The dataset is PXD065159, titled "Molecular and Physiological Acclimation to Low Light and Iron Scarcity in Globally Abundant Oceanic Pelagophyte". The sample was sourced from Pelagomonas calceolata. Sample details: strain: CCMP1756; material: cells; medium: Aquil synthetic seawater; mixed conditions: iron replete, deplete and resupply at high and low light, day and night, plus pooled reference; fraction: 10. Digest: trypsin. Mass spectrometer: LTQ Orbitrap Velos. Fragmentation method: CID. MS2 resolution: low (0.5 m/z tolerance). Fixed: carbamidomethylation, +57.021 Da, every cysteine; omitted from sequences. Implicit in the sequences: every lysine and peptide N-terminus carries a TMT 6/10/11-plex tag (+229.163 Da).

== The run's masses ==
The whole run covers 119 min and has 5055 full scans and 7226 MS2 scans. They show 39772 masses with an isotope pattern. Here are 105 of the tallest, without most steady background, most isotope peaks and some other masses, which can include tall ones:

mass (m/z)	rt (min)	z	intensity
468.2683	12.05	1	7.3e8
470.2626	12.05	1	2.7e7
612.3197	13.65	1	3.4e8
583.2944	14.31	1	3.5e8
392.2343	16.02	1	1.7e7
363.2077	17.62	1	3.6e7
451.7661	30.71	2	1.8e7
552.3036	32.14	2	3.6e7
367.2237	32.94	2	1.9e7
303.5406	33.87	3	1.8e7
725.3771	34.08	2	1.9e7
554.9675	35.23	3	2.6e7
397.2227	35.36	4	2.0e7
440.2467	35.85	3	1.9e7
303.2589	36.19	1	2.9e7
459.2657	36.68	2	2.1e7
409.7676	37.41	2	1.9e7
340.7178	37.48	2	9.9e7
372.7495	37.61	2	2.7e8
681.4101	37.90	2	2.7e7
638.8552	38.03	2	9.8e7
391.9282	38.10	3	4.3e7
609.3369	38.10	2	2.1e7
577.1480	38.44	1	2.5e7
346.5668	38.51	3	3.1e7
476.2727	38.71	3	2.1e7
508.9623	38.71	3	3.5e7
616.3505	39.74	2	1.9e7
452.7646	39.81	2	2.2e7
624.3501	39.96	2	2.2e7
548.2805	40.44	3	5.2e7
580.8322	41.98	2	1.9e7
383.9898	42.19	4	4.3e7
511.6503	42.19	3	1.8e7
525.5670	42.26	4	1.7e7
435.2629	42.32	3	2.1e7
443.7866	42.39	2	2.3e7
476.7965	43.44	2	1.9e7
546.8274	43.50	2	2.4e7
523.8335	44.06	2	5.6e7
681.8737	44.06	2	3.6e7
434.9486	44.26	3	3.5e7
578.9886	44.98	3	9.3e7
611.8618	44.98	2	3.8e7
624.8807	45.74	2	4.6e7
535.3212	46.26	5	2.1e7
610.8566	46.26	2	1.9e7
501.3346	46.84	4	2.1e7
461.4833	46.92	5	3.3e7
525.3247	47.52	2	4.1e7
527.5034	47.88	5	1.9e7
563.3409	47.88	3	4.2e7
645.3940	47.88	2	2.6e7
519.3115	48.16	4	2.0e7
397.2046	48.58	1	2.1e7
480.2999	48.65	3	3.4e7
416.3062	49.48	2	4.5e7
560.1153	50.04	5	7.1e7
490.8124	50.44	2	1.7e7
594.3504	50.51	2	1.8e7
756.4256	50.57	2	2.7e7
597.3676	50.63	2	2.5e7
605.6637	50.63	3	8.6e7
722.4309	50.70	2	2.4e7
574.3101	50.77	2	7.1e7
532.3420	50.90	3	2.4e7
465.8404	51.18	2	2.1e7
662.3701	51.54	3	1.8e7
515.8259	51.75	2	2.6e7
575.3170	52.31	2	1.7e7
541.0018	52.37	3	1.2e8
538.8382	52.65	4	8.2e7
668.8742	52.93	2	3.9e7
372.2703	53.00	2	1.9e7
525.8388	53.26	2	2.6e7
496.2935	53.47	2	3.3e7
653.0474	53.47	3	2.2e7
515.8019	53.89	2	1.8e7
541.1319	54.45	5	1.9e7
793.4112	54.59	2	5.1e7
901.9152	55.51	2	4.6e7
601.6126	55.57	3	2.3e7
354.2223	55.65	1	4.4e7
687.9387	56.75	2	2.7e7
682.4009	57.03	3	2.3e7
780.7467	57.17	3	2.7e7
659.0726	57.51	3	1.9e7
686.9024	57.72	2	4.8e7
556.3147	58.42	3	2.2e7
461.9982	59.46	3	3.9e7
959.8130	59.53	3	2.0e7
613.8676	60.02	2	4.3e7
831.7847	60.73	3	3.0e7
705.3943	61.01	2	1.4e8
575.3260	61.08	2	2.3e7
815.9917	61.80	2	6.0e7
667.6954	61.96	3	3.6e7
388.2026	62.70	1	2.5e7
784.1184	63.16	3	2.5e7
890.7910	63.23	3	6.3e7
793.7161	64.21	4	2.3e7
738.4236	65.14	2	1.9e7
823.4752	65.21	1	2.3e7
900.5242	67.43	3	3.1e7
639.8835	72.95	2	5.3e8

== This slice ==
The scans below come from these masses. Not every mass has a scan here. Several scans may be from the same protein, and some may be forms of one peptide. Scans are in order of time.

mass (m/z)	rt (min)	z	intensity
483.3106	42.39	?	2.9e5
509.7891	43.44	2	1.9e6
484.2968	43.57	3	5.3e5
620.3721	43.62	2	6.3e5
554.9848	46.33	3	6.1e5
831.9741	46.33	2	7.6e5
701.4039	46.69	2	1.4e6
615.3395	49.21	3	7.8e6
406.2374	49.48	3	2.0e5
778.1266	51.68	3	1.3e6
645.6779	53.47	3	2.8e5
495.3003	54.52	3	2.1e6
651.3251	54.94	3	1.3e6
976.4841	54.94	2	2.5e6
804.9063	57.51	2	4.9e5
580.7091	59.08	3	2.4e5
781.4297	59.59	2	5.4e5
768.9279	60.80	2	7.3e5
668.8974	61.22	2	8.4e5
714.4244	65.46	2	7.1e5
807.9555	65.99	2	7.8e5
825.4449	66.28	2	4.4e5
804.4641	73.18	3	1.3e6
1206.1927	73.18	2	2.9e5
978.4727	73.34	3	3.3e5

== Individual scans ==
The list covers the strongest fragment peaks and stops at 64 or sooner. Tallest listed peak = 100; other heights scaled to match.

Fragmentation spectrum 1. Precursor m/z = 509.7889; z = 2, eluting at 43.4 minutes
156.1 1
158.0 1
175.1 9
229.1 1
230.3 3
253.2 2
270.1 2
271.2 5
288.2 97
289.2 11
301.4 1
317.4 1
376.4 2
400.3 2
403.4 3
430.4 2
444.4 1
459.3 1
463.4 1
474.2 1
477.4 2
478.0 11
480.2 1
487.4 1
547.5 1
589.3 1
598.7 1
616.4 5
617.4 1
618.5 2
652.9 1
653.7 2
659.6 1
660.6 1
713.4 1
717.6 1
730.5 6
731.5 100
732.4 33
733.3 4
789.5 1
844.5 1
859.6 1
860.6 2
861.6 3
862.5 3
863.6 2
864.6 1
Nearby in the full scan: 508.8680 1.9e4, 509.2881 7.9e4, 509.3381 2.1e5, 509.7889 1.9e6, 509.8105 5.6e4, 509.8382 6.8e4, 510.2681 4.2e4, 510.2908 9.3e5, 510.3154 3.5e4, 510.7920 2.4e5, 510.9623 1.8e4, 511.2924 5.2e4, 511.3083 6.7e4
Annotation: 175.1 = y1+, 288.2 = y2+, 403.4 = y3+, 430.4 = b2+, 616.4 = b4+, 731.5 = b5+, 271.2 = y2-NH3+, 617.4 = b4+ M+1, 732.4 = b5+ M+1
Best match: SIGEDIR, probable; alternatively AVSEDLR, outside chance
Protein: RNA helicase (PCAL00307_LOCUS18926, A0A6S8XKR8)

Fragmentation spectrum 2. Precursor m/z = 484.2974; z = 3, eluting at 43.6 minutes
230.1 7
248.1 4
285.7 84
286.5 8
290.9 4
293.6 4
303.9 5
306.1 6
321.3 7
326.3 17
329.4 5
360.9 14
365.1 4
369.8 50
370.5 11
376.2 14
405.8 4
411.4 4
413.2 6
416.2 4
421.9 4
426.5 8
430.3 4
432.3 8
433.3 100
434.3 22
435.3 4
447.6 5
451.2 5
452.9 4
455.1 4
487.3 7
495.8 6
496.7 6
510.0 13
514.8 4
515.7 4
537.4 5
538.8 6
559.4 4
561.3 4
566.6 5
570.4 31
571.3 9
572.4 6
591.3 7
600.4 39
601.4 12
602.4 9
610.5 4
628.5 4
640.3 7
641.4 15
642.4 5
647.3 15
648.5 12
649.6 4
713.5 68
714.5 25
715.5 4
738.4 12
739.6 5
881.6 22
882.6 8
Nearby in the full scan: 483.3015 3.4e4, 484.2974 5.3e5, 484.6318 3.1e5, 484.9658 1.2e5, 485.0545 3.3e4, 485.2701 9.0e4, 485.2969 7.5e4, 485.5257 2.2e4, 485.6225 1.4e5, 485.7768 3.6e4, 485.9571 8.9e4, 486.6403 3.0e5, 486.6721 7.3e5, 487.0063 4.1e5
Annotation: 376.2 = y1+, 433.3 = y2+, 570.4 = y3+, 285.7 = y3++, 641.4 = y4+, 738.4 = y5+, 369.8 = y5++, 430.3 = b2+, 487.3 = b3+, 600.4 = b4+, 713.5 = b5+, 881.6 = b7+, 510.0 = b8++, 432.3 = b7-H2O++, 434.3 = y2+ M+1, 571.3 = y3+ M+1, 601.4 = b4+ M+1, 642.4 = y4+ M+1, 714.5 = b5+ M+1, 739.6 = y5+ M+1, 882.6 = b7+ M+1
Best match: EAGLLPAHGK, secure
Protein: UDP-galactopyranose mutase C-terminal domain-containing protein (PECAL_1P22570, A0A8J2WXR1)

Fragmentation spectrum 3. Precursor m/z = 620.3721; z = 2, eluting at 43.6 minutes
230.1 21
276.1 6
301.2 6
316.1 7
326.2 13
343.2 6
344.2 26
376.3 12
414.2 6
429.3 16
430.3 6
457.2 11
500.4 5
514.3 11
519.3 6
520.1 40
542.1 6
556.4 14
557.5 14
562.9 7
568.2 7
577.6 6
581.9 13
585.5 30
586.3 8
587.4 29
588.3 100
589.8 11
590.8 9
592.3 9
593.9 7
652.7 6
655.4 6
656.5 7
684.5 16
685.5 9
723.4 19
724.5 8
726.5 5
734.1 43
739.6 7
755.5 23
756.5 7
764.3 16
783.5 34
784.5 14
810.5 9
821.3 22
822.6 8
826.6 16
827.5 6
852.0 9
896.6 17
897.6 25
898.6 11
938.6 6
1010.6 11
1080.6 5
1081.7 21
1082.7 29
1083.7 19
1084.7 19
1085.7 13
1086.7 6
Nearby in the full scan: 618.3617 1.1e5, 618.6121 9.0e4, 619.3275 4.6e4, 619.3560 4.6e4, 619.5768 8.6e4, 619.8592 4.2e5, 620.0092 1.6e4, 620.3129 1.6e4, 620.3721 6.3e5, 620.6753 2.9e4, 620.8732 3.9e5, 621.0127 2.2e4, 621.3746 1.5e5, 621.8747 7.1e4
Annotation: 343.2 = y3+, 414.2 = y4+, 556.4 = y6+, 655.4 = y7+, 726.5 = y8+, 783.5 = y9+, 896.6 = y10+, 344.2 = b1+, 457.2 = b2+, 514.3 = b3+, 585.5 = b4+, 684.5 = b5+, 755.5 = b6+, 826.6 = b7+, 897.6 = b8+, 429.3 = a2+, 656.5 = a5+, 586.3 = b4+ M+1, 685.5 = b5+ M+1, 756.5 = b6+ M+1, 784.5 = y9+ M+1, 827.5 = b7+ M+1, 898.6 = b8+ M+1
Best match: NLGAVAAAPAR, secure
Protein: Enoyl reductase (ER) domain-containing protein (PECAL_3P28260, A0A8J2SKV6)

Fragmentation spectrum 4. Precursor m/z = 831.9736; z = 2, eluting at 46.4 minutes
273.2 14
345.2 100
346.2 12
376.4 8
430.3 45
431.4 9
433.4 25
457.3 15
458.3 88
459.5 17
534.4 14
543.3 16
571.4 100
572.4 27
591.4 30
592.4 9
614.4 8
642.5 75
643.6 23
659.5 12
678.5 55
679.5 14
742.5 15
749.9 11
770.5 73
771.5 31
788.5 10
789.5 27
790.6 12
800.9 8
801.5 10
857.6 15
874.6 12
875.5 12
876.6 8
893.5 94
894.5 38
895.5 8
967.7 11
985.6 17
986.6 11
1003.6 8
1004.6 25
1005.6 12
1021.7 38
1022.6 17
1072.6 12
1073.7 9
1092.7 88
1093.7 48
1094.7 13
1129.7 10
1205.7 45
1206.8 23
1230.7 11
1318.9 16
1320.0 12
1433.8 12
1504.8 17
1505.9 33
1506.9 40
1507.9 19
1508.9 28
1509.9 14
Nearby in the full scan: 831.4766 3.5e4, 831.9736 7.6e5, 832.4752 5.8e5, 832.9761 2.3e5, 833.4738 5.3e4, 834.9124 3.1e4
Annotation: 376.4 = y1+, 433.4 = y2+, 534.4 = y3+, 591.4 = y4+, 678.5 = y5+, 893.5 = y7+, 1021.7 = y8+, 1092.7 = y9+, 1205.7 = y10+, 1318.9 = y11+, 345.2 = b1+, 458.3 = b2+, 571.4 = b3+, 642.5 = b4+, 770.5 = b5+, 857.6 = b6+, 985.6 = b7+, 1072.6 = b8+, 1129.7 = b9+, 1230.7 = b10+, 788.5 = y6-H2O+, 789.5 = y6-NH3+, 875.5 = y7-H2O+, 1003.6 = y8-H2O+, 1004.6 = y8-NH3+, 430.3 = a2+, 543.3 = a3+, 614.4 = a4+, 742.5 = a5+, 459.5 = b2+ M+1, 572.4 = b3+ M+1, 592.4 = y4+ M+1, 643.6 = b4+ M+1, 679.5 = y5+ M+1, 771.5 = b5+ M+1, 790.6 = y6-NH3+ M+1, 876.6 = y7-H2O+ M+1, 894.5 = y7+ M+1, 986.6 = b7+ M+1, 1005.6 = y8-NH3+ M+1, 1022.6 = y8+ M+1, 1073.7 = b8+ M+1, 1093.7 = y9+ M+1, 1206.8 = y10+ M+1, 1320.0 = y11+ M+1
Best match: DIIAQSQSGTGK, secure
Protein: RNA helicase (PCAL00307_LOCUS18926, A0A6S8XKR8)

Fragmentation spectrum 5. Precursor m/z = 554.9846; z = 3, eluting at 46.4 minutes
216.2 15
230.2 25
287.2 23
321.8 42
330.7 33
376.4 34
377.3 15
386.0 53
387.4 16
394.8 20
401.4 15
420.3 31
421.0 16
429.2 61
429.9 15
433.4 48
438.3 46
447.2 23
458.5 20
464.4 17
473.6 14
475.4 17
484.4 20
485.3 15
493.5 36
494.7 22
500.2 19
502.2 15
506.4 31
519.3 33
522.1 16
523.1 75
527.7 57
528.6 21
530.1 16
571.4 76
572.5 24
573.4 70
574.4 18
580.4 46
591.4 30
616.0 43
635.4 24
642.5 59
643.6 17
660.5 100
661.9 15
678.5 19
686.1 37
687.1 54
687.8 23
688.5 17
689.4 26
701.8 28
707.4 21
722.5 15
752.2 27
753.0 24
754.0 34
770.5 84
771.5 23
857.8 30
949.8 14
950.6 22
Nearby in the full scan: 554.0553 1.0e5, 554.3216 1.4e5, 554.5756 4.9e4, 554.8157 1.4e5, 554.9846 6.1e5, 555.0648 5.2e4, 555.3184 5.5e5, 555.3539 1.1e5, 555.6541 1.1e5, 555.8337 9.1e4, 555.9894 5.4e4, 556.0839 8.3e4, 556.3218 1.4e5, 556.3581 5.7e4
The same neutral mass as scan 4, in a different charge state and at about the same time. Recurring here: that scan's b3+, b4+, b5+, y1+, y2+, y4+ and y5+.
Annotation: 376.4 = y1+, 433.4 = y2+, 591.4 = y4+, 678.5 = y5+, 571.4 = b3+, 642.5 = b4+, 770.5 = b5+, 429.2 = b6++, 493.5 = b7++, 616.0 = b10++, 420.3 = b6-H2O++, 484.4 = b7-H2O++, 635.4 = b11-H2O++, 572.5 = b3+ M+1, 643.6 = b4+ M+1, 771.5 = b5+ M+1
Best match: DIIAQSQSGTGK, secure
Protein: RNA helicase (PCAL00307_LOCUS18926, A0A6S8XKR8)

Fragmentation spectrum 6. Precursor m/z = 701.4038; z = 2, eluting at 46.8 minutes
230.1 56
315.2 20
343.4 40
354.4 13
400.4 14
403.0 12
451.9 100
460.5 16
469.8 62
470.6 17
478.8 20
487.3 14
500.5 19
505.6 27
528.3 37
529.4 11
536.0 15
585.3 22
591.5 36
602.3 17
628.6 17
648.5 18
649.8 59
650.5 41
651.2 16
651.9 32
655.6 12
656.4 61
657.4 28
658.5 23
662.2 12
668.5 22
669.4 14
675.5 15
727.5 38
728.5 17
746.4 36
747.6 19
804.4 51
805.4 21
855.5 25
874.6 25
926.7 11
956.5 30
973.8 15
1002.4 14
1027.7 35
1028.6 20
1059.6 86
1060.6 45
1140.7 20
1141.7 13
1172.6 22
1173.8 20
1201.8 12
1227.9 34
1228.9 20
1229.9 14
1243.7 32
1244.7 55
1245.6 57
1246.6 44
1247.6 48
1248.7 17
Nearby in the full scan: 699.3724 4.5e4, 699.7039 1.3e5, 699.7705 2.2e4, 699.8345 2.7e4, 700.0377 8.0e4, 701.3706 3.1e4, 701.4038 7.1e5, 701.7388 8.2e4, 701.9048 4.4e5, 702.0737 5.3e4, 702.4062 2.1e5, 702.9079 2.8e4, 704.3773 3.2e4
Annotation: 675.5 = y6+, 746.4 = y7+, 874.6 = y8+, 1002.4 = y9+, 1059.6 = y10+, 343.4 = b1+, 400.4 = b2+, 528.3 = b3+, 656.4 = b4+, 727.5 = b5+, 855.5 = b6+, 956.5 = b7+, 1027.7 = b8+, 1140.7 = b9+, 1227.9 = b10+, 315.2 = a1+, 500.5 = a3+, 529.4 = b3+ M+1, 728.5 = b5+ M+1, 747.6 = y7+ M+1, 1028.6 = b8+ M+1, 1060.6 = y10+ M+1, 1141.7 = b9+ M+1, 1228.9 = b10+ M+1
Best match: LGQQAQTALSR, secure
Protein: Uncharacterized protein (PCAL00307_LOCUS12323, A0A7S4E8V5)

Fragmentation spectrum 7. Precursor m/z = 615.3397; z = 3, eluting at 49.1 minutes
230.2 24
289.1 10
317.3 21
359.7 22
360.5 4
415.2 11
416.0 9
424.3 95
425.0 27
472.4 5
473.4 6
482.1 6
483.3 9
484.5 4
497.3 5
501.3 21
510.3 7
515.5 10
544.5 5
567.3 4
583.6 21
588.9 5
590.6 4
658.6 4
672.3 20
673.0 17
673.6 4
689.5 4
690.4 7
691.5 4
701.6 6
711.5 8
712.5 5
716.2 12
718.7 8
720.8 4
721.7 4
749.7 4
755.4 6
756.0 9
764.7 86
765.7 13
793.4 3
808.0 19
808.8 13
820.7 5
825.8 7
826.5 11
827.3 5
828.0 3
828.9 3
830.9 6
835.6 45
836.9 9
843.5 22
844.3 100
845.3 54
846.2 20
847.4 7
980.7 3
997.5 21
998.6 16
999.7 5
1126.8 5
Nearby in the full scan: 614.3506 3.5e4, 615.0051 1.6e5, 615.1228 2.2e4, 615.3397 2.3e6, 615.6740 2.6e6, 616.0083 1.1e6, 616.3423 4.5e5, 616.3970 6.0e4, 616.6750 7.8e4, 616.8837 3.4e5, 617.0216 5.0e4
Annotation: 359.7 = y3++, 424.3 = y4++, 567.3 = y7++, 672.3 = y9++, 716.2 = y10++, 764.7 = y11++, 317.3 = b1+, 501.3 = b3+, 711.5 = b5+, 997.5 = b8+, 1126.8 = b9+, 835.6 = b11++, 483.3 = b3-H2O+, 826.5 = b11-H2O++, 289.1 = a1+, 473.4 = a3+, 484.5 = b3-H2O+ M+1, 712.5 = b5+ M+1, 998.6 = b8+ M+1
Best match: SPSPLNGDEWKR, secure
Protein: Elongation factor 1-gamma (PECAL_1P24900, A0A8J2WRT9)

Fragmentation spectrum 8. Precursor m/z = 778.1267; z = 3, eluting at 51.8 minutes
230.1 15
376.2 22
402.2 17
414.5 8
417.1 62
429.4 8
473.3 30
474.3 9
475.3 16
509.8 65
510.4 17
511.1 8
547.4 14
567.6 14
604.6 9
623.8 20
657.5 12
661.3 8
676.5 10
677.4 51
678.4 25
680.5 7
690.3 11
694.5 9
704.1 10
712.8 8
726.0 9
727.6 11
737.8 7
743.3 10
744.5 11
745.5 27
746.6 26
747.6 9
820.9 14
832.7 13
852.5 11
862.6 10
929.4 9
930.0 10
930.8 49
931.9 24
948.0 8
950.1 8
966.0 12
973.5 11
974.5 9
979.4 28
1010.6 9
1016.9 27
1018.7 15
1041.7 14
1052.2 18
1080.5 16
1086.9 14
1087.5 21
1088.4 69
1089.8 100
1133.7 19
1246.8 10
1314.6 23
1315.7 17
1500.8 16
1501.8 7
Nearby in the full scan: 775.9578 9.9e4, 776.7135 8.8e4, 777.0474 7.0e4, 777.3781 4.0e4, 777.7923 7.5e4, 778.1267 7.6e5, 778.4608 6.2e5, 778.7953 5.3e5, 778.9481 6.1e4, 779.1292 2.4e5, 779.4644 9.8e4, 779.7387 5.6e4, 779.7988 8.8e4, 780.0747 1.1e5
Annotation: 376.2 = y1+, 475.3 = y2+, 832.7 = y3+, 417.1 = y3++, 1018.7 = y5+, 509.8 = y5++, 1133.7 = y6+, 567.6 = y6++, 1246.8 = y7+, 680.5 = y8++, 930.8 = y13++, 966.0 = y14++, 1016.9 = y15++, 402.2 = b2+, 473.3 = b3+, 657.5 = b5+, 973.5 = b8+, 1314.6 = b11+, 1500.8 = b13+, 979.4 = b15++, 744.5 = y9++ or b6+, 474.3 = b3+ M+1, 974.5 = b8+ M+1, 1315.7 = b11+ M+1, 1501.8 = b13+ M+1
Best match: ATAPSSTQILDADKVK, secure
Protein: LsmAD domain-containing protein (PECAL_6P01120, A0A8J2T1K2)

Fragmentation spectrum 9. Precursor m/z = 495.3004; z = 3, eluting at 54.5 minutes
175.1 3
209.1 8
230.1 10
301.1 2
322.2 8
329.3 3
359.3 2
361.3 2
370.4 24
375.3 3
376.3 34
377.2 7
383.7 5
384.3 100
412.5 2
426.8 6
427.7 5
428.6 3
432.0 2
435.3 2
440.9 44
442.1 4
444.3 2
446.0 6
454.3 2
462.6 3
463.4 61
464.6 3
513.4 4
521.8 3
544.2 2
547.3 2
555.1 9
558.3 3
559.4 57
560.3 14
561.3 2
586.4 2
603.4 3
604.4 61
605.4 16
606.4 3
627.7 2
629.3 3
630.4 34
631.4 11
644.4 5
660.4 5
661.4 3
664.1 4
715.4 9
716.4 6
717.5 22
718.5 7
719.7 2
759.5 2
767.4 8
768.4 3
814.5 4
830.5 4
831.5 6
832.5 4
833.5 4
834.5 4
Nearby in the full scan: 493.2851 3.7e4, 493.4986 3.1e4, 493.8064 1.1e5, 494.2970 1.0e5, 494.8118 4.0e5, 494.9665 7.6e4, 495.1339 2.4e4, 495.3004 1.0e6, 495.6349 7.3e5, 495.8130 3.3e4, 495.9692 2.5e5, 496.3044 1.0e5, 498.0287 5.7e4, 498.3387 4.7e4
Annotation: 376.3 = y1+, 604.4 = y3+, 717.5 = y4+, 463.4 = y6++, 444.3 = b2+, 559.4 = b3+, 630.4 = b4+, 767.4 = b5+, 384.3 = b5++, 440.9 = b6++, 555.1 = b8++, 377.2 = y1+ M+1, 560.3 = b3+ M+1, 605.4 = y3+ M+1, 631.4 = b4+ M+1, 718.5 = y4+ M+1, 768.4 = b5+ M+1
Best match: TLDAHLLDK, probable
Protein: Elongation factor 1-gamma (PECAL_1P24900, A0A8J2WRT9)

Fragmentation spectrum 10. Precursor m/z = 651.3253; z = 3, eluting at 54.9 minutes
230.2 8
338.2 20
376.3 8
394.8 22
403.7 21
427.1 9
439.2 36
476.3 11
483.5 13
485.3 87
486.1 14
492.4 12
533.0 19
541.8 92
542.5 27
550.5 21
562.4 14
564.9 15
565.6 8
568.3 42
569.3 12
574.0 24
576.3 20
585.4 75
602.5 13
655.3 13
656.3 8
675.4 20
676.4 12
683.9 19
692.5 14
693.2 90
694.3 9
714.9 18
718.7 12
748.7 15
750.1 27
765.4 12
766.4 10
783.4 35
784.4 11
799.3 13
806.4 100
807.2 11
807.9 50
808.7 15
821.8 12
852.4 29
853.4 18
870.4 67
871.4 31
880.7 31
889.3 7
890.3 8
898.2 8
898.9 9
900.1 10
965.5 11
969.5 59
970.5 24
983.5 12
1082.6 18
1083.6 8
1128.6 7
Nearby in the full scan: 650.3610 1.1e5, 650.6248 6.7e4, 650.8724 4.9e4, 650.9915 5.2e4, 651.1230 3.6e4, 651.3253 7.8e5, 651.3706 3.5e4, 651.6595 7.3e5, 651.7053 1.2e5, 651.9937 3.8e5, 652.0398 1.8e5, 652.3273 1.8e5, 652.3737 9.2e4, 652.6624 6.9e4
Annotation: 338.2 = y2+, 439.2 = y3+, 568.3 = y4+, 655.3 = y5+, 783.4 = y6+, 870.4 = y7+, 983.5 = y8+, 492.4 = y8++, 574.0 = y9++, 806.4 = b6+, 969.5 = b7+, 485.3 = b7++, 1082.6 = b8+, 541.8 = b8++, 585.4 = b9++, 807.9 = b13++, 889.3 = b14++, 765.4 = y6-H2O+, 852.4 = y7-H2O+, 1128.6 = y9-H2O+, 675.4 = b5-H2O+, 476.3 = b7-H2O++, 533.0 = b8-H2O++, 576.3 = b9-H2O++, 683.9 = b11-H2O++, 880.7 = b14-H2O++, 693.2 = b11++ or b5+, 569.3 = y4+ M+1, 784.4 = y6+ M+1, 807.2 = b6+ M+1, 853.4 = y7-H2O+ M+1, 871.4 = y7+ M+1, 970.5 = b7+ M+1, 1083.6 = b8+ M+1
Best match: MGSSTIYLSQSETYR, secure
Protein: Uncharacterized protein (PCAL00307_LOCUS15092, A0A7S4A083)

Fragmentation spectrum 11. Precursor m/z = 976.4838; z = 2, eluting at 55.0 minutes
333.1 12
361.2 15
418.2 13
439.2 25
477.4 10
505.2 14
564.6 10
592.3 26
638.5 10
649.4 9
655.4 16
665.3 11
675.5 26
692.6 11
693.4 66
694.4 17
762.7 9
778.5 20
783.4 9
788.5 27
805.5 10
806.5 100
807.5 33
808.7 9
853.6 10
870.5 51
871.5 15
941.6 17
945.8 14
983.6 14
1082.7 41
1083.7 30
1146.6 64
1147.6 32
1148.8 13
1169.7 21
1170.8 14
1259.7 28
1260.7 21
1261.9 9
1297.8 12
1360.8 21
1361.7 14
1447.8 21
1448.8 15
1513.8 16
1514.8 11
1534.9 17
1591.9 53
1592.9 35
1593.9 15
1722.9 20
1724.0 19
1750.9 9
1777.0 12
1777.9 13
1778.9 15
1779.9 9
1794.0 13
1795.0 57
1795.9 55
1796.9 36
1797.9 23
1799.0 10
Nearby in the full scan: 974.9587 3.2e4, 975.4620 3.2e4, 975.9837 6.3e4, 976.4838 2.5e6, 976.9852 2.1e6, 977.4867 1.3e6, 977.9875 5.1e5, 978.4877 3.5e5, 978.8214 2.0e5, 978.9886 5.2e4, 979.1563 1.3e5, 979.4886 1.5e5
The same neutral mass as scan 10, at another charge and at about the same time. Shared peaks include scan 10's b6+, b8+, y3+, y5+, y6+, y7+ and y8+.
Annotation: 439.2 = y3+, 655.4 = y5+, 783.4 = y6+, 870.5 = y7+, 983.6 = y8+, 1146.6 = y9+, 1259.7 = y10+, 1360.8 = y11+, 1447.8 = y12+, 1534.9 = y13+, 1591.9 = y14+, 361.2 = b1+, 418.2 = b2+, 592.3 = b4+, 693.4 = b5+, 806.5 = b6+, 1082.7 = b8+, 1169.7 = b9+, 1297.8 = b10+, 1513.8 = b12+, 853.6 = y7-NH3+, 675.5 = b5-H2O+, 788.5 = b6-H2O+, 477.4 = a3+, 778.5 = a6+, 694.4 = b5+ M+1, 807.5 = b6+ M+1, 871.5 = y7+ M+1, 1083.7 = b8+ M+1, 1147.6 = y9+ M+1, 1170.8 = b9+ M+1, 1260.7 = y10+ M+1, 1361.7 = y11+ M+1, 1448.8 = y12+ M+1, 1514.8 = b12+ M+1, 1592.9 = y14+ M+1
Best match: MGSSTIYLSQSETYR, secure
Protein: Uncharacterized protein (PCAL00307_LOCUS15092, A0A7S4A083)

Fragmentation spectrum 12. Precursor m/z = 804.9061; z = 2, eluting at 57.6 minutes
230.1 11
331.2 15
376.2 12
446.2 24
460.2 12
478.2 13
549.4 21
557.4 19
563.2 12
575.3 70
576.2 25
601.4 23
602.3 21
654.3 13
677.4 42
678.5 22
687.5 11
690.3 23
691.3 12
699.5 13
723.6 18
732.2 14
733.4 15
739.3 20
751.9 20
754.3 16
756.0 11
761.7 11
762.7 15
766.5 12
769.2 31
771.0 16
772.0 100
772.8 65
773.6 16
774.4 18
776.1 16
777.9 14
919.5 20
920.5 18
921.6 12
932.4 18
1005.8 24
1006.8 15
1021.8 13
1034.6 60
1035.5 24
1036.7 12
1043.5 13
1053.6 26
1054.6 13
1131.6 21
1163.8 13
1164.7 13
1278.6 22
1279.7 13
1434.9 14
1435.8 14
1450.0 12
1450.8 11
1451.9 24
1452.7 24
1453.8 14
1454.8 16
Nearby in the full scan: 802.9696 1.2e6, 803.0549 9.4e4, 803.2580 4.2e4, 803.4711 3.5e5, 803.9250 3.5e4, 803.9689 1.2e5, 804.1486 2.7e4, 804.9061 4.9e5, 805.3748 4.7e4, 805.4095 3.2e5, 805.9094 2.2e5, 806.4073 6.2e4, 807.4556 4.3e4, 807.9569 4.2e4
Annotation: 446.2 = y4+, 575.3 = y5+, 690.3 = y6+, 932.4 = y8+, 1131.6 = y10+, 1278.6 = y11+, 331.2 = b1+, 549.4 = b3+, 677.4 = b4+, 919.5 = b6+, 1034.6 = b7+, 1043.5 = y9-NH3+, 460.2 = b2-H2O+, 576.2 = y5+ M+1, 678.5 = b4+ M+1, 691.3 = y6+ M+1, 1035.5 = b7+ M+1, 1279.7 = y11+ M+1
Best match: TFAQLEDEAAER, secure
Protein: Uncharacterized protein (PCAL00307_LOCUS5660, A0A7S4E4T5)

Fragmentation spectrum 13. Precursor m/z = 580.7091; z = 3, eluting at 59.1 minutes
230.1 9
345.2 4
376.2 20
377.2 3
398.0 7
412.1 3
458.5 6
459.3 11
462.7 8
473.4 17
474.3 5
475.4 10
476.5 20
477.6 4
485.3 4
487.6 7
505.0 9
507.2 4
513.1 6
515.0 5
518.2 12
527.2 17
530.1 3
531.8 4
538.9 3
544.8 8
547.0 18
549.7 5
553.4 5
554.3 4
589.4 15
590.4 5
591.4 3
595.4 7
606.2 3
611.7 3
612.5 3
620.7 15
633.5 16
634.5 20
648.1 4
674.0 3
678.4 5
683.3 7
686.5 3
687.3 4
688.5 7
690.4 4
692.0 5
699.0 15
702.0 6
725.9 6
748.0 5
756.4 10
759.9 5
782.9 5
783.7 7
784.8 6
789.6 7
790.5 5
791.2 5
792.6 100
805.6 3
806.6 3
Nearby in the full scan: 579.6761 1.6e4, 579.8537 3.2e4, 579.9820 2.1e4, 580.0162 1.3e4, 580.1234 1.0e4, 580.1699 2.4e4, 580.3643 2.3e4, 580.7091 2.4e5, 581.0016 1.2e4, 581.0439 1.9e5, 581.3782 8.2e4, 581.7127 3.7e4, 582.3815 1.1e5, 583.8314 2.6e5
Annotation: 376.2 = y1+, 475.4 = y2+, 589.4 = y3+, 688.5 = y4+, 789.6 = y5+, 476.5 = b6++, 527.2 = b7++, 633.5 = b9++, 377.2 = y1+ M+1, 590.4 = y3+ M+1
Best match: LRIPIETVNVK, secure
Protein: Uncharacterized protein (PECAL_5P19520, A0A8J2T0X9)

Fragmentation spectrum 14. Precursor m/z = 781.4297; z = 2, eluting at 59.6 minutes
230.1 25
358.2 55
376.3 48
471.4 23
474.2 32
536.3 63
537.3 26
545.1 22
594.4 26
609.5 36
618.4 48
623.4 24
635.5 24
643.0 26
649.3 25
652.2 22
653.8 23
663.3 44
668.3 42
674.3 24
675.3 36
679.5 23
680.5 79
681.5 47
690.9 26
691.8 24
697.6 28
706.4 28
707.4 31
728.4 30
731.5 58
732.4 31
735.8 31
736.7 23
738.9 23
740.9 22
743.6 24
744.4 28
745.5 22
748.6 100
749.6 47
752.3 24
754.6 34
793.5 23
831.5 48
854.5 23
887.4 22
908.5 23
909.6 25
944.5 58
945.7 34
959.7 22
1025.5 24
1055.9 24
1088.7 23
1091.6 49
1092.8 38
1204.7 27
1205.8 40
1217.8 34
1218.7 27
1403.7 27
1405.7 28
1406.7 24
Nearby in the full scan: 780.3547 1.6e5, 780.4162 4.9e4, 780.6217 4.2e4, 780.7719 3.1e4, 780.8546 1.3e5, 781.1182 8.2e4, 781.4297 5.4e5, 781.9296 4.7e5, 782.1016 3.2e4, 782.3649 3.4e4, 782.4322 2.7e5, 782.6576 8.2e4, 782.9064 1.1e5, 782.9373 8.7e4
Annotation: 474.2 = y4+, 731.5 = y6+, 887.4 = y8+, 944.5 = y9+, 1091.6 = y10+, 1204.7 = y11+, 358.2 = b1+, 471.4 = b2+, 618.4 = b3+, 675.3 = b4+, 831.5 = b6+, 1088.7 = b8+
Best match: QLFGGVQEAVER, secure
Protein: Signal recognition particle SRP54 subunit M-domain domain-containing protein (PCAL00307_LOCUS2129, A0A7S4E2X1)

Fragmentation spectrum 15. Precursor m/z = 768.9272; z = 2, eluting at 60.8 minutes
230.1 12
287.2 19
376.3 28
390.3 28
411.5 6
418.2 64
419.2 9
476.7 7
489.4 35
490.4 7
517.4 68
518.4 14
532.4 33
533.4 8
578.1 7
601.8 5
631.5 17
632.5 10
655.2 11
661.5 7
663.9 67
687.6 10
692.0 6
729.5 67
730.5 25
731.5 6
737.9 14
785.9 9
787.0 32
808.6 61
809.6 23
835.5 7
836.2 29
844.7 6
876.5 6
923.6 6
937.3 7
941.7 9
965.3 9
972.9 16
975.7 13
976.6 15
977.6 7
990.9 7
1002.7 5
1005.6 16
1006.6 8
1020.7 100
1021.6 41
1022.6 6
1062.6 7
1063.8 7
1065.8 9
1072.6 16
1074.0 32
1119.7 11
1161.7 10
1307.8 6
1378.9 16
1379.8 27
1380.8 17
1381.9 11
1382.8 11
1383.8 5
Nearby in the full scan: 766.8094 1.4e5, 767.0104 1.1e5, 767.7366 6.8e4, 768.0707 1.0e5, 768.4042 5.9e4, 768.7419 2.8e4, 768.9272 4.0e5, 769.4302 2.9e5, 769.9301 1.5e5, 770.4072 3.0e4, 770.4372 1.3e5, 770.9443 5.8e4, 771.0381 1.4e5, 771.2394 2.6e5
Annotation: 376.3 = y1+, 532.4 = y3+, 661.5 = y4+, 808.6 = y5+, 923.6 = y6+, 1020.7 = y7+, 1119.7 = y8+, 287.2 = b1+, 418.2 = b2+, 517.4 = b3+, 729.5 = b5+, 876.5 = b6+, 1005.6 = b7+, 1062.6 = b8+, 1161.7 = b9+, 1002.7 = y7-H2O+, 390.3 = a2+, 489.4 = a3+, 419.2 = b2+ M+1, 518.4 = b3+ M+1, 533.4 = y3+ M+1, 730.5 = b5+ M+1, 809.6 = y5+ M+1, 1006.6 = b7+ M+1, 1021.6 = y7+ M+1
Best match: GMVPDFEGVK, secure
Protein: UDP-galactopyranose mutase C-terminal domain-containing protein (PECAL_1P22570, A0A8J2WXR1)

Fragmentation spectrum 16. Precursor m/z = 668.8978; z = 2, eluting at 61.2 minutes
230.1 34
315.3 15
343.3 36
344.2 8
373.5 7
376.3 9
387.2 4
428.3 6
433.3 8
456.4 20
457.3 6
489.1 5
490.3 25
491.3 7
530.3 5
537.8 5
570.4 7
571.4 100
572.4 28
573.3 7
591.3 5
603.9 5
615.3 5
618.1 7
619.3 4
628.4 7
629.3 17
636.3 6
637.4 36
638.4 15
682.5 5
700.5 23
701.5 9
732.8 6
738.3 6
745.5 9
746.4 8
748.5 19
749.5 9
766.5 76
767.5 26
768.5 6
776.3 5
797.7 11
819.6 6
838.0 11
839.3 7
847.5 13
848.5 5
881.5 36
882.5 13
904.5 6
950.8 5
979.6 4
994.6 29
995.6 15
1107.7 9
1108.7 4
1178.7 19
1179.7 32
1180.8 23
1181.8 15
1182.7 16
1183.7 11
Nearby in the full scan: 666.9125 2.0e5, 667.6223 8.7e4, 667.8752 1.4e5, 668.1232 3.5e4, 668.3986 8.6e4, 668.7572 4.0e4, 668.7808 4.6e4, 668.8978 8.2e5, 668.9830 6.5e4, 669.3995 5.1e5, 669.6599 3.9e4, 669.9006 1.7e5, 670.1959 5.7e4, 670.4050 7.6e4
Annotation: 376.3 = y1+, 433.3 = y2+, 490.3 = y3+, 637.4 = y4+, 766.5 = y5+, 881.5 = y6+, 994.6 = y7+, 343.3 = b1+, 456.4 = b2+, 571.4 = b3+, 700.5 = b4+, 847.5 = b5+, 904.5 = b6+, 748.5 = y5-H2O+, 682.5 = b4-H2O+, 315.3 = a1+, 428.3 = a2+, 457.3 = b2+ M+1, 491.3 = y3+ M+1, 572.4 = b3+ M+1, 638.4 = y4+ M+1, 701.5 = b4+ M+1, 767.5 = y5+ M+1, 848.5 = b5+ M+1, 882.5 = y6+ M+1, 995.6 = y7+ M+1
Best match: LIDEFGGK, secure
Protein: Rubredoxin-like domain-containing protein (PCAL00307_LOCUS6928, A0A7S3ZRQ4)

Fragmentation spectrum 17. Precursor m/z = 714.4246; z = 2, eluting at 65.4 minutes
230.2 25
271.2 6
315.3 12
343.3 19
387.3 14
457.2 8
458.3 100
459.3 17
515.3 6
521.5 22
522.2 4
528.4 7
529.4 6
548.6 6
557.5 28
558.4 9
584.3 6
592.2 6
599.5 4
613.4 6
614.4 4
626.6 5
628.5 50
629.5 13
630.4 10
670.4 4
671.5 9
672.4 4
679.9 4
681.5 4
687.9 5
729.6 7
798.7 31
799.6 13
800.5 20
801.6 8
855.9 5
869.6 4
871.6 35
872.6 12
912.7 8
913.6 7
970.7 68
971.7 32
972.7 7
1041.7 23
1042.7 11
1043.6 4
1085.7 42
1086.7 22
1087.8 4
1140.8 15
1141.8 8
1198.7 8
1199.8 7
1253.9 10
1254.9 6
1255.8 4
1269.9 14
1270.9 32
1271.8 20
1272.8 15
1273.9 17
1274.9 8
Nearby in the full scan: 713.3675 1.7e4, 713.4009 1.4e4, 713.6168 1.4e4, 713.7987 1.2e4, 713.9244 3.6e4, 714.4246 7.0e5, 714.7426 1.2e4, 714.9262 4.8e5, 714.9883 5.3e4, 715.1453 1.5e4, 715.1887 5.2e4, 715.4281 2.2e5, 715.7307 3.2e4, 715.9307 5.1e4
Annotation: 387.3 = y3+, 630.4 = y5+, 729.6 = y6+, 800.5 = y7+, 871.6 = y8+, 970.7 = y9+, 1085.7 = y10+, 343.3 = b1+, 458.3 = b2+, 557.5 = b3+, 628.5 = b4+, 798.7 = b6+, 912.7 = b7+, 1041.7 = b8+, 1140.8 = b9+, 1253.9 = b10+, 271.2 = y2-NH3+, 613.4 = y5-NH3+, 681.5 = b5-H2O+, 315.3 = a1+, 671.5 = a5+, 459.3 = b2+ M+1, 558.4 = b3+ M+1, 629.5 = b4+ M+1, 799.6 = b6+ M+1, 801.6 = y7+ M+1, 872.6 = y8+ M+1, 971.7 = y9+ M+1, 1042.7 = b8+ M+1, 1086.7 = y10+ M+1, 1141.8 = b9+ M+1, 1254.9 = b10+ M+1
Best match: IDVAAVNEVLR, secure
Protein: Enoyl reductase (ER) domain-containing protein (PECAL_3P28260, A0A8J2SKV6)

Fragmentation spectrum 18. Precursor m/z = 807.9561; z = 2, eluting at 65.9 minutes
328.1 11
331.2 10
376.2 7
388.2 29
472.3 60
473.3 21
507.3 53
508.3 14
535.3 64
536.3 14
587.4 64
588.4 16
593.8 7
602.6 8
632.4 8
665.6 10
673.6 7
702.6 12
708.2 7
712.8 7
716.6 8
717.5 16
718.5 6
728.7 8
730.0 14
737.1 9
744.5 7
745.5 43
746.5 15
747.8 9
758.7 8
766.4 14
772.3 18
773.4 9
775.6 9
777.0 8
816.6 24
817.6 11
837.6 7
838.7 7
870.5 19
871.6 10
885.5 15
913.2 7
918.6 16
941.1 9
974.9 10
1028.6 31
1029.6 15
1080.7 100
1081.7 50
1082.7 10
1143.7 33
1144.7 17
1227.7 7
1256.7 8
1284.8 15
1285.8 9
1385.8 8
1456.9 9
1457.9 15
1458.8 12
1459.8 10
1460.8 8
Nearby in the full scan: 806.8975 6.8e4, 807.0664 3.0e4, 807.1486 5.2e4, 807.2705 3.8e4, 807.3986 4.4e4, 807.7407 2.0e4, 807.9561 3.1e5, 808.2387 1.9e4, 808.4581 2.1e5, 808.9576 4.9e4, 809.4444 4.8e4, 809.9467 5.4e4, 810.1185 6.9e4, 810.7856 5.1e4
Annotation: 472.3 = y4+, 587.4 = y5+, 870.5 = y8+, 1080.7 = y10+, 1227.7 = y11+, 1284.8 = y12+, 331.2 = b1+, 388.2 = b2+, 535.3 = b3+, 632.4 = b4+, 745.5 = b5+, 816.6 = b6+, 1028.6 = b8+, 1143.7 = b9+, 1256.7 = b10+, 507.3 = a3+, 717.5 = a5+, 473.3 = y4+ M+1, 536.3 = b3+ M+1, 588.4 = y5+ M+1, 746.5 = b5+ M+1, 817.6 = b6+ M+1, 871.6 = y8+ M+1, 1029.6 = b8+ M+1, 1081.7 = y10+ M+1, 1144.7 = b9+ M+1, 1285.8 = y12+ M+1
Best match: TGFPIAPDDLIAR, secure
Protein: Uncharacterized protein (PCAL00307_LOCUS1383, A0A7S3ZKE1)

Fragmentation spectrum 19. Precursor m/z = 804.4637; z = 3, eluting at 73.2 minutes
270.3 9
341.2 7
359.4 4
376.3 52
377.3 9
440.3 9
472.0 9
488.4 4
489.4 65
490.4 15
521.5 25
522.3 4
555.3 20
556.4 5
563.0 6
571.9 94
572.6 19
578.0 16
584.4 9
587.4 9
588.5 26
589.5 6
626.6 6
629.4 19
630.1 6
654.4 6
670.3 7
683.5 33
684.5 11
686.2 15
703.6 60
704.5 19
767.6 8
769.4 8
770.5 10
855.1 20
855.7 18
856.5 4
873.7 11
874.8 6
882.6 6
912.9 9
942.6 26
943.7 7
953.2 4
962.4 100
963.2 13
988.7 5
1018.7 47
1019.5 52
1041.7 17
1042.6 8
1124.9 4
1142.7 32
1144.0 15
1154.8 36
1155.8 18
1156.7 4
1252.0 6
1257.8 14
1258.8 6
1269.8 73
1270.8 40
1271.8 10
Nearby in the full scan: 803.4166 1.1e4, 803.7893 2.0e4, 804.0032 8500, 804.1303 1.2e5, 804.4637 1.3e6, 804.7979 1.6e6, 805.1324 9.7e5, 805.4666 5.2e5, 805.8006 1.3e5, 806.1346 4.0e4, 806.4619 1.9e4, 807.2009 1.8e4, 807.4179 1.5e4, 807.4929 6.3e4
Annotation: 376.3 = y1+, 489.4 = y2+, 588.5 = y3+, 703.6 = y4+, 873.7 = y6+, 988.7 = y7+, 1142.7 = y9+, 571.9 = y9++, 1257.8 = y10+, 629.4 = y10++, 686.2 = y11++, 584.4 = b4+, 683.5 = b5+, 942.6 = b8+, 472.0 = b8++, 1041.7 = b9+, 521.5 = b9++, 1154.8 = b10+, 578.0 = b10++, 1269.8 = b11+, 855.1 = b16++, 912.9 = b17++, 962.4 = b18++, 1018.7 = b19++, 359.4 = y1-NH3+, 626.6 = b11-H2O++, 953.2 = b18-H2O++, 377.3 = y1+ M+1, 490.4 = y2+ M+1, 589.5 = y3+ M+1, 684.5 = b5+ M+1, 704.5 = y4+ M+1, 874.8 = y6+ M+1, 943.7 = b8+ M+1, 1042.6 = b9+ M+1, 1155.8 = b10+ M+1, 1258.8 = y10+ M+1, 1270.8 = b11+ M+1
Best match: ALGLVSGDVLDPGDAVDVLK, secure
Protein: Enoyl reductase (ER) domain-containing protein (PECAL_3P28260, A0A8J2SKV6)

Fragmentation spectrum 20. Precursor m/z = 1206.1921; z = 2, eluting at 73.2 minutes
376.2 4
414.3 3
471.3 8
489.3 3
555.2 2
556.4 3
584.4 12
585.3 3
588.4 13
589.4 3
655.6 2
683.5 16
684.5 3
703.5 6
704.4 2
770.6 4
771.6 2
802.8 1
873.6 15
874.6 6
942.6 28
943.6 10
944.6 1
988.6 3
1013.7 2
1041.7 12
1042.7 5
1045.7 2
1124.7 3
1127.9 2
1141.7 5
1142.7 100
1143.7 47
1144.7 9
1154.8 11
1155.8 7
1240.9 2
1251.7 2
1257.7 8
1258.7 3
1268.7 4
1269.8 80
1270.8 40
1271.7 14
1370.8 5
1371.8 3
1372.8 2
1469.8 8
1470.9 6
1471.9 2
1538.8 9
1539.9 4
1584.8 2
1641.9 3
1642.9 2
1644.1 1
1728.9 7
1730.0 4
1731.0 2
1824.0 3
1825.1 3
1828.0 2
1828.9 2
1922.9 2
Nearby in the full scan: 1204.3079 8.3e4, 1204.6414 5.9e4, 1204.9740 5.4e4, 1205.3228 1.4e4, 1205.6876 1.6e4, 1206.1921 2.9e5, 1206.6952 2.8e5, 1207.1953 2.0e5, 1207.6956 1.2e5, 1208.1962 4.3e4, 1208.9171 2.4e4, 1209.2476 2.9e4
The same neutral mass as scan 19, in a different charge state and at about the same time. Recurring here: that scan's y1+, y2+, y3+, y4+, y6+, y7+, y9+ and y10+.
Annotation: 376.2 = y1+, 489.3 = y2+, 588.4 = y3+, 703.5 = y4+, 873.6 = y6+, 988.6 = y7+, 1045.7 = y8+, 1142.7 = y9+, 1257.7 = y10+, 1370.8 = y11+, 1469.8 = y12+, 1641.9 = y14+, 1728.9 = y15+, 1828.0 = y16+, 414.3 = b2+, 471.3 = b3+, 584.4 = b4+, 683.5 = b5+, 770.6 = b6+, 942.6 = b8+, 1041.7 = b9+, 1154.8 = b10+, 1269.8 = b11+, 1538.8 = b14+, 1824.0 = b17+, 1124.7 = y9-H2O+, 1251.7 = b11-H2O+, 556.4 = a4+, 655.6 = a5+, 585.3 = b4+ M+1, 589.4 = y3+ M+1, 684.5 = b5+ M+1, 704.4 = y4+ M+1, 771.6 = b6+ M+1, 874.6 = y6+ M+1, 943.6 = b8+ M+1, 1042.7 = b9+ M+1, 1143.7 = y9+ M+1, 1155.8 = b10+ M+1, 1258.7 = y10+ M+1, 1270.8 = b11+ M+1, 1371.8 = y11+ M+1, 1470.9 = y12+ M+1, 1539.9 = b14+ M+1, 1642.9 = y14+ M+1, 1730.0 = y15+ M+1, 1825.1 = b17+ M+1, 1828.9 = y16+ M+1
Best match: ALGLVSGDVLDPGDAVDVLK, secure
Protein: Enoyl reductase (ER) domain-containing protein (PECAL_3P28260, A0A8J2SKV6)

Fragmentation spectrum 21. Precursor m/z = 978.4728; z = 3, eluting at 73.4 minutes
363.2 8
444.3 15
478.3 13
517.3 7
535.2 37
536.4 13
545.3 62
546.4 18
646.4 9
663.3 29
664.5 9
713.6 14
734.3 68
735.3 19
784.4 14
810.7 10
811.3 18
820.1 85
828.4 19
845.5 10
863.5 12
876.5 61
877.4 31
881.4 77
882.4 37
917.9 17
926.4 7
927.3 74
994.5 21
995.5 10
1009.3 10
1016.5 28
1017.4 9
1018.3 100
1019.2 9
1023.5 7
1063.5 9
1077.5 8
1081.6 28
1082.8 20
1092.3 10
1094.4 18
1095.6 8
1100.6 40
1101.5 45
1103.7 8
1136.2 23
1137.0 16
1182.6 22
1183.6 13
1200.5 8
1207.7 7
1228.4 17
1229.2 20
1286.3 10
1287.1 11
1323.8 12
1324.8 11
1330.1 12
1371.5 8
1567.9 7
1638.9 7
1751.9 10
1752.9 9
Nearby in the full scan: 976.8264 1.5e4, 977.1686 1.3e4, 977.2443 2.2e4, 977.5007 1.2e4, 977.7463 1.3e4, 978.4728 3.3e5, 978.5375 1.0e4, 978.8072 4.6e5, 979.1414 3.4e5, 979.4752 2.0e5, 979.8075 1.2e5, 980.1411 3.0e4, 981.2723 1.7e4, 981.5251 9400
Annotation: 363.2 = y3+, 478.3 = y4+, 535.2 = y5+, 663.3 = y6+, 734.3 = y7+, 881.4 = y8+, 994.5 = y9+, 1081.6 = y10+, 1182.6 = y11+, 444.3 = b2+, 545.3 = b3+, 713.6 = b5+, 828.4 = b6+, 1016.5 = b8+, 1103.7 = b9+, 1323.8 = b11+, 1567.9 = b13+, 784.4 = b13++, 1638.9 = b14+, 820.1 = b14++, 1751.9 = b15+, 876.5 = b15++, 927.3 = b16++, 1100.6 = b19++, 1136.2 = b20++, 1200.5 = b21++, 1286.3 = b23++, 1330.1 = b24++, 517.3 = y5-H2O+, 646.4 = y6-NH3+, 863.5 = y8-H2O+, 1063.5 = y10-H2O+, 917.9 = b16-H2O++, 1018.3 = b18-H2O++, 536.4 = y5+ M+1, 546.4 = b3+ M+1, 664.5 = y6+ M+1, 735.3 = y7+ M+1, 882.4 = y8+ M+1, 995.5 = y9+ M+1, 1017.4 = b8+ M+1, 1183.6 = y11+ M+1, 1324.8 = b11+ M+1, 1752.9 = b15+ M+1
Best match: TLTPADGMSGYDEALTSLFAQGDSTR, secure
Protein: Uncharacterized protein (PECAL_3P04030, A0A8J2SD98)

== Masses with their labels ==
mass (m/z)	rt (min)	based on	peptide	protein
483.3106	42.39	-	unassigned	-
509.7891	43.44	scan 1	SIGEDIR	RNA helicase (A0A6S8XKR8)
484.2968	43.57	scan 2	EAGLLPAHGK	UDP-galactopyranose mutase C-terminal domain-containing protein (A0A8J2WXR1)
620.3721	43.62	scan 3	NLGAVAAAPAR	Enoyl reductase (ER) domain-containing protein (A0A8J2SKV6)
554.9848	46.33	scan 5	DIIAQSQSGTGK	RNA helicase (A0A6S8XKR8)
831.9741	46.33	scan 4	DIIAQSQSGTGK	RNA helicase (A0A6S8XKR8)
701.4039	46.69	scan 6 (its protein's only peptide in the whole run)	LGQQAQTALSR	Uncharacterized protein (A0A7S4E8V5) (rests on one peptide)
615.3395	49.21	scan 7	SPSPLNGDEWKR	Elongation factor 1-gamma (A0A8J2WRT9)
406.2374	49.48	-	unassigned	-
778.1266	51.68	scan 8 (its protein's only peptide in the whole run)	ATAPSSTQILDADKVK	LsmAD domain-containing protein (A0A8J2T1K2) (rests on one peptide)
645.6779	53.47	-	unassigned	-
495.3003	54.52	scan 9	TLDAHLLDK	Elongation factor 1-gamma (A0A8J2WRT9)
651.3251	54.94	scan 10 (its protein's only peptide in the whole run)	MGSSTIYLSQSETYR	Uncharacterized protein (A0A7S4A083) (rests on one peptide)
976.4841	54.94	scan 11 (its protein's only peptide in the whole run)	MGSSTIYLSQSETYR	Uncharacterized protein (A0A7S4A083) (rests on one peptide)
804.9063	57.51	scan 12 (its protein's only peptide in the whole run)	TFAQLEDEAAER	Uncharacterized protein (A0A7S4E4T5) (rests on one peptide)
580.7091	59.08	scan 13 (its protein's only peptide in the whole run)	LRIPIETVNVK	Uncharacterized protein (A0A8J2T0X9) (rests on one peptide)
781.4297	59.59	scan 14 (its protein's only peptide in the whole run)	QLFGGVQEAVER	Signal recognition particle SRP54 subunit M-domain domain-containing protein (A0A7S4E2X1) (rests on one peptide)
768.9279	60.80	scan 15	GMVPDFEGVK	UDP-galactopyranose mutase C-terminal domain-containing protein (A0A8J2WXR1)
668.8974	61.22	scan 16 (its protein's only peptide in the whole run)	LIDEFGGK	Rubredoxin-like domain-containing protein (A0A7S3ZRQ4) (rests on one peptide)
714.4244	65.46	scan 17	IDVAAVNEVLR	Enoyl reductase (ER) domain-containing protein (A0A8J2SKV6)
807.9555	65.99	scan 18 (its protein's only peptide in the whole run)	TGFPIAPDDLIAR	Uncharacterized protein (A0A7S3ZKE1) (rests on one peptide)
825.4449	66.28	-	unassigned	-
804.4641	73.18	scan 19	ALGLVSGDVLDPGDAVDVLK	Enoyl reductase (ER) domain-containing protein (A0A8J2SKV6)
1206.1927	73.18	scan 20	ALGLVSGDVLDPGDAVDVLK	Enoyl reductase (ER) domain-containing protein (A0A8J2SKV6)
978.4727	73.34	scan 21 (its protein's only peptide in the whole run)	TLTPADGMSGYDEALTSLFAQGDSTR	Uncharacterized protein (A0A8J2SD98) (rests on one peptide)

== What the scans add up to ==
- Scans 1, 4 and 5: 2 peptides of RNA helicase (PCAL00307_LOCUS18926, A0A6S8XKR8). These scans cover residues 48-59 and 116-122 of its 382 residues.
- Scans 2 and 15: 2 peptides of UDP-galactopyranose mutase C-terminal domain-containing protein (PECAL_1P22570, A0A8J2WXR1). These scans cover residues 156-165 and 301-310 of its 477 residues.
- Scans 3, 17, 19 and 20: 3 peptides of Enoyl reductase (ER) domain-containing protein (PECAL_3P28260, A0A8J2SKV6). These scans cover residues 128-158 and 190-200 of its 321 residues.
- Scans 7 and 9: 2 peptides of Elongation factor 1-gamma (PECAL_1P24900, A0A8J2WRT9). These scans cover residues 133-141 and 261-272 of its 413 residues.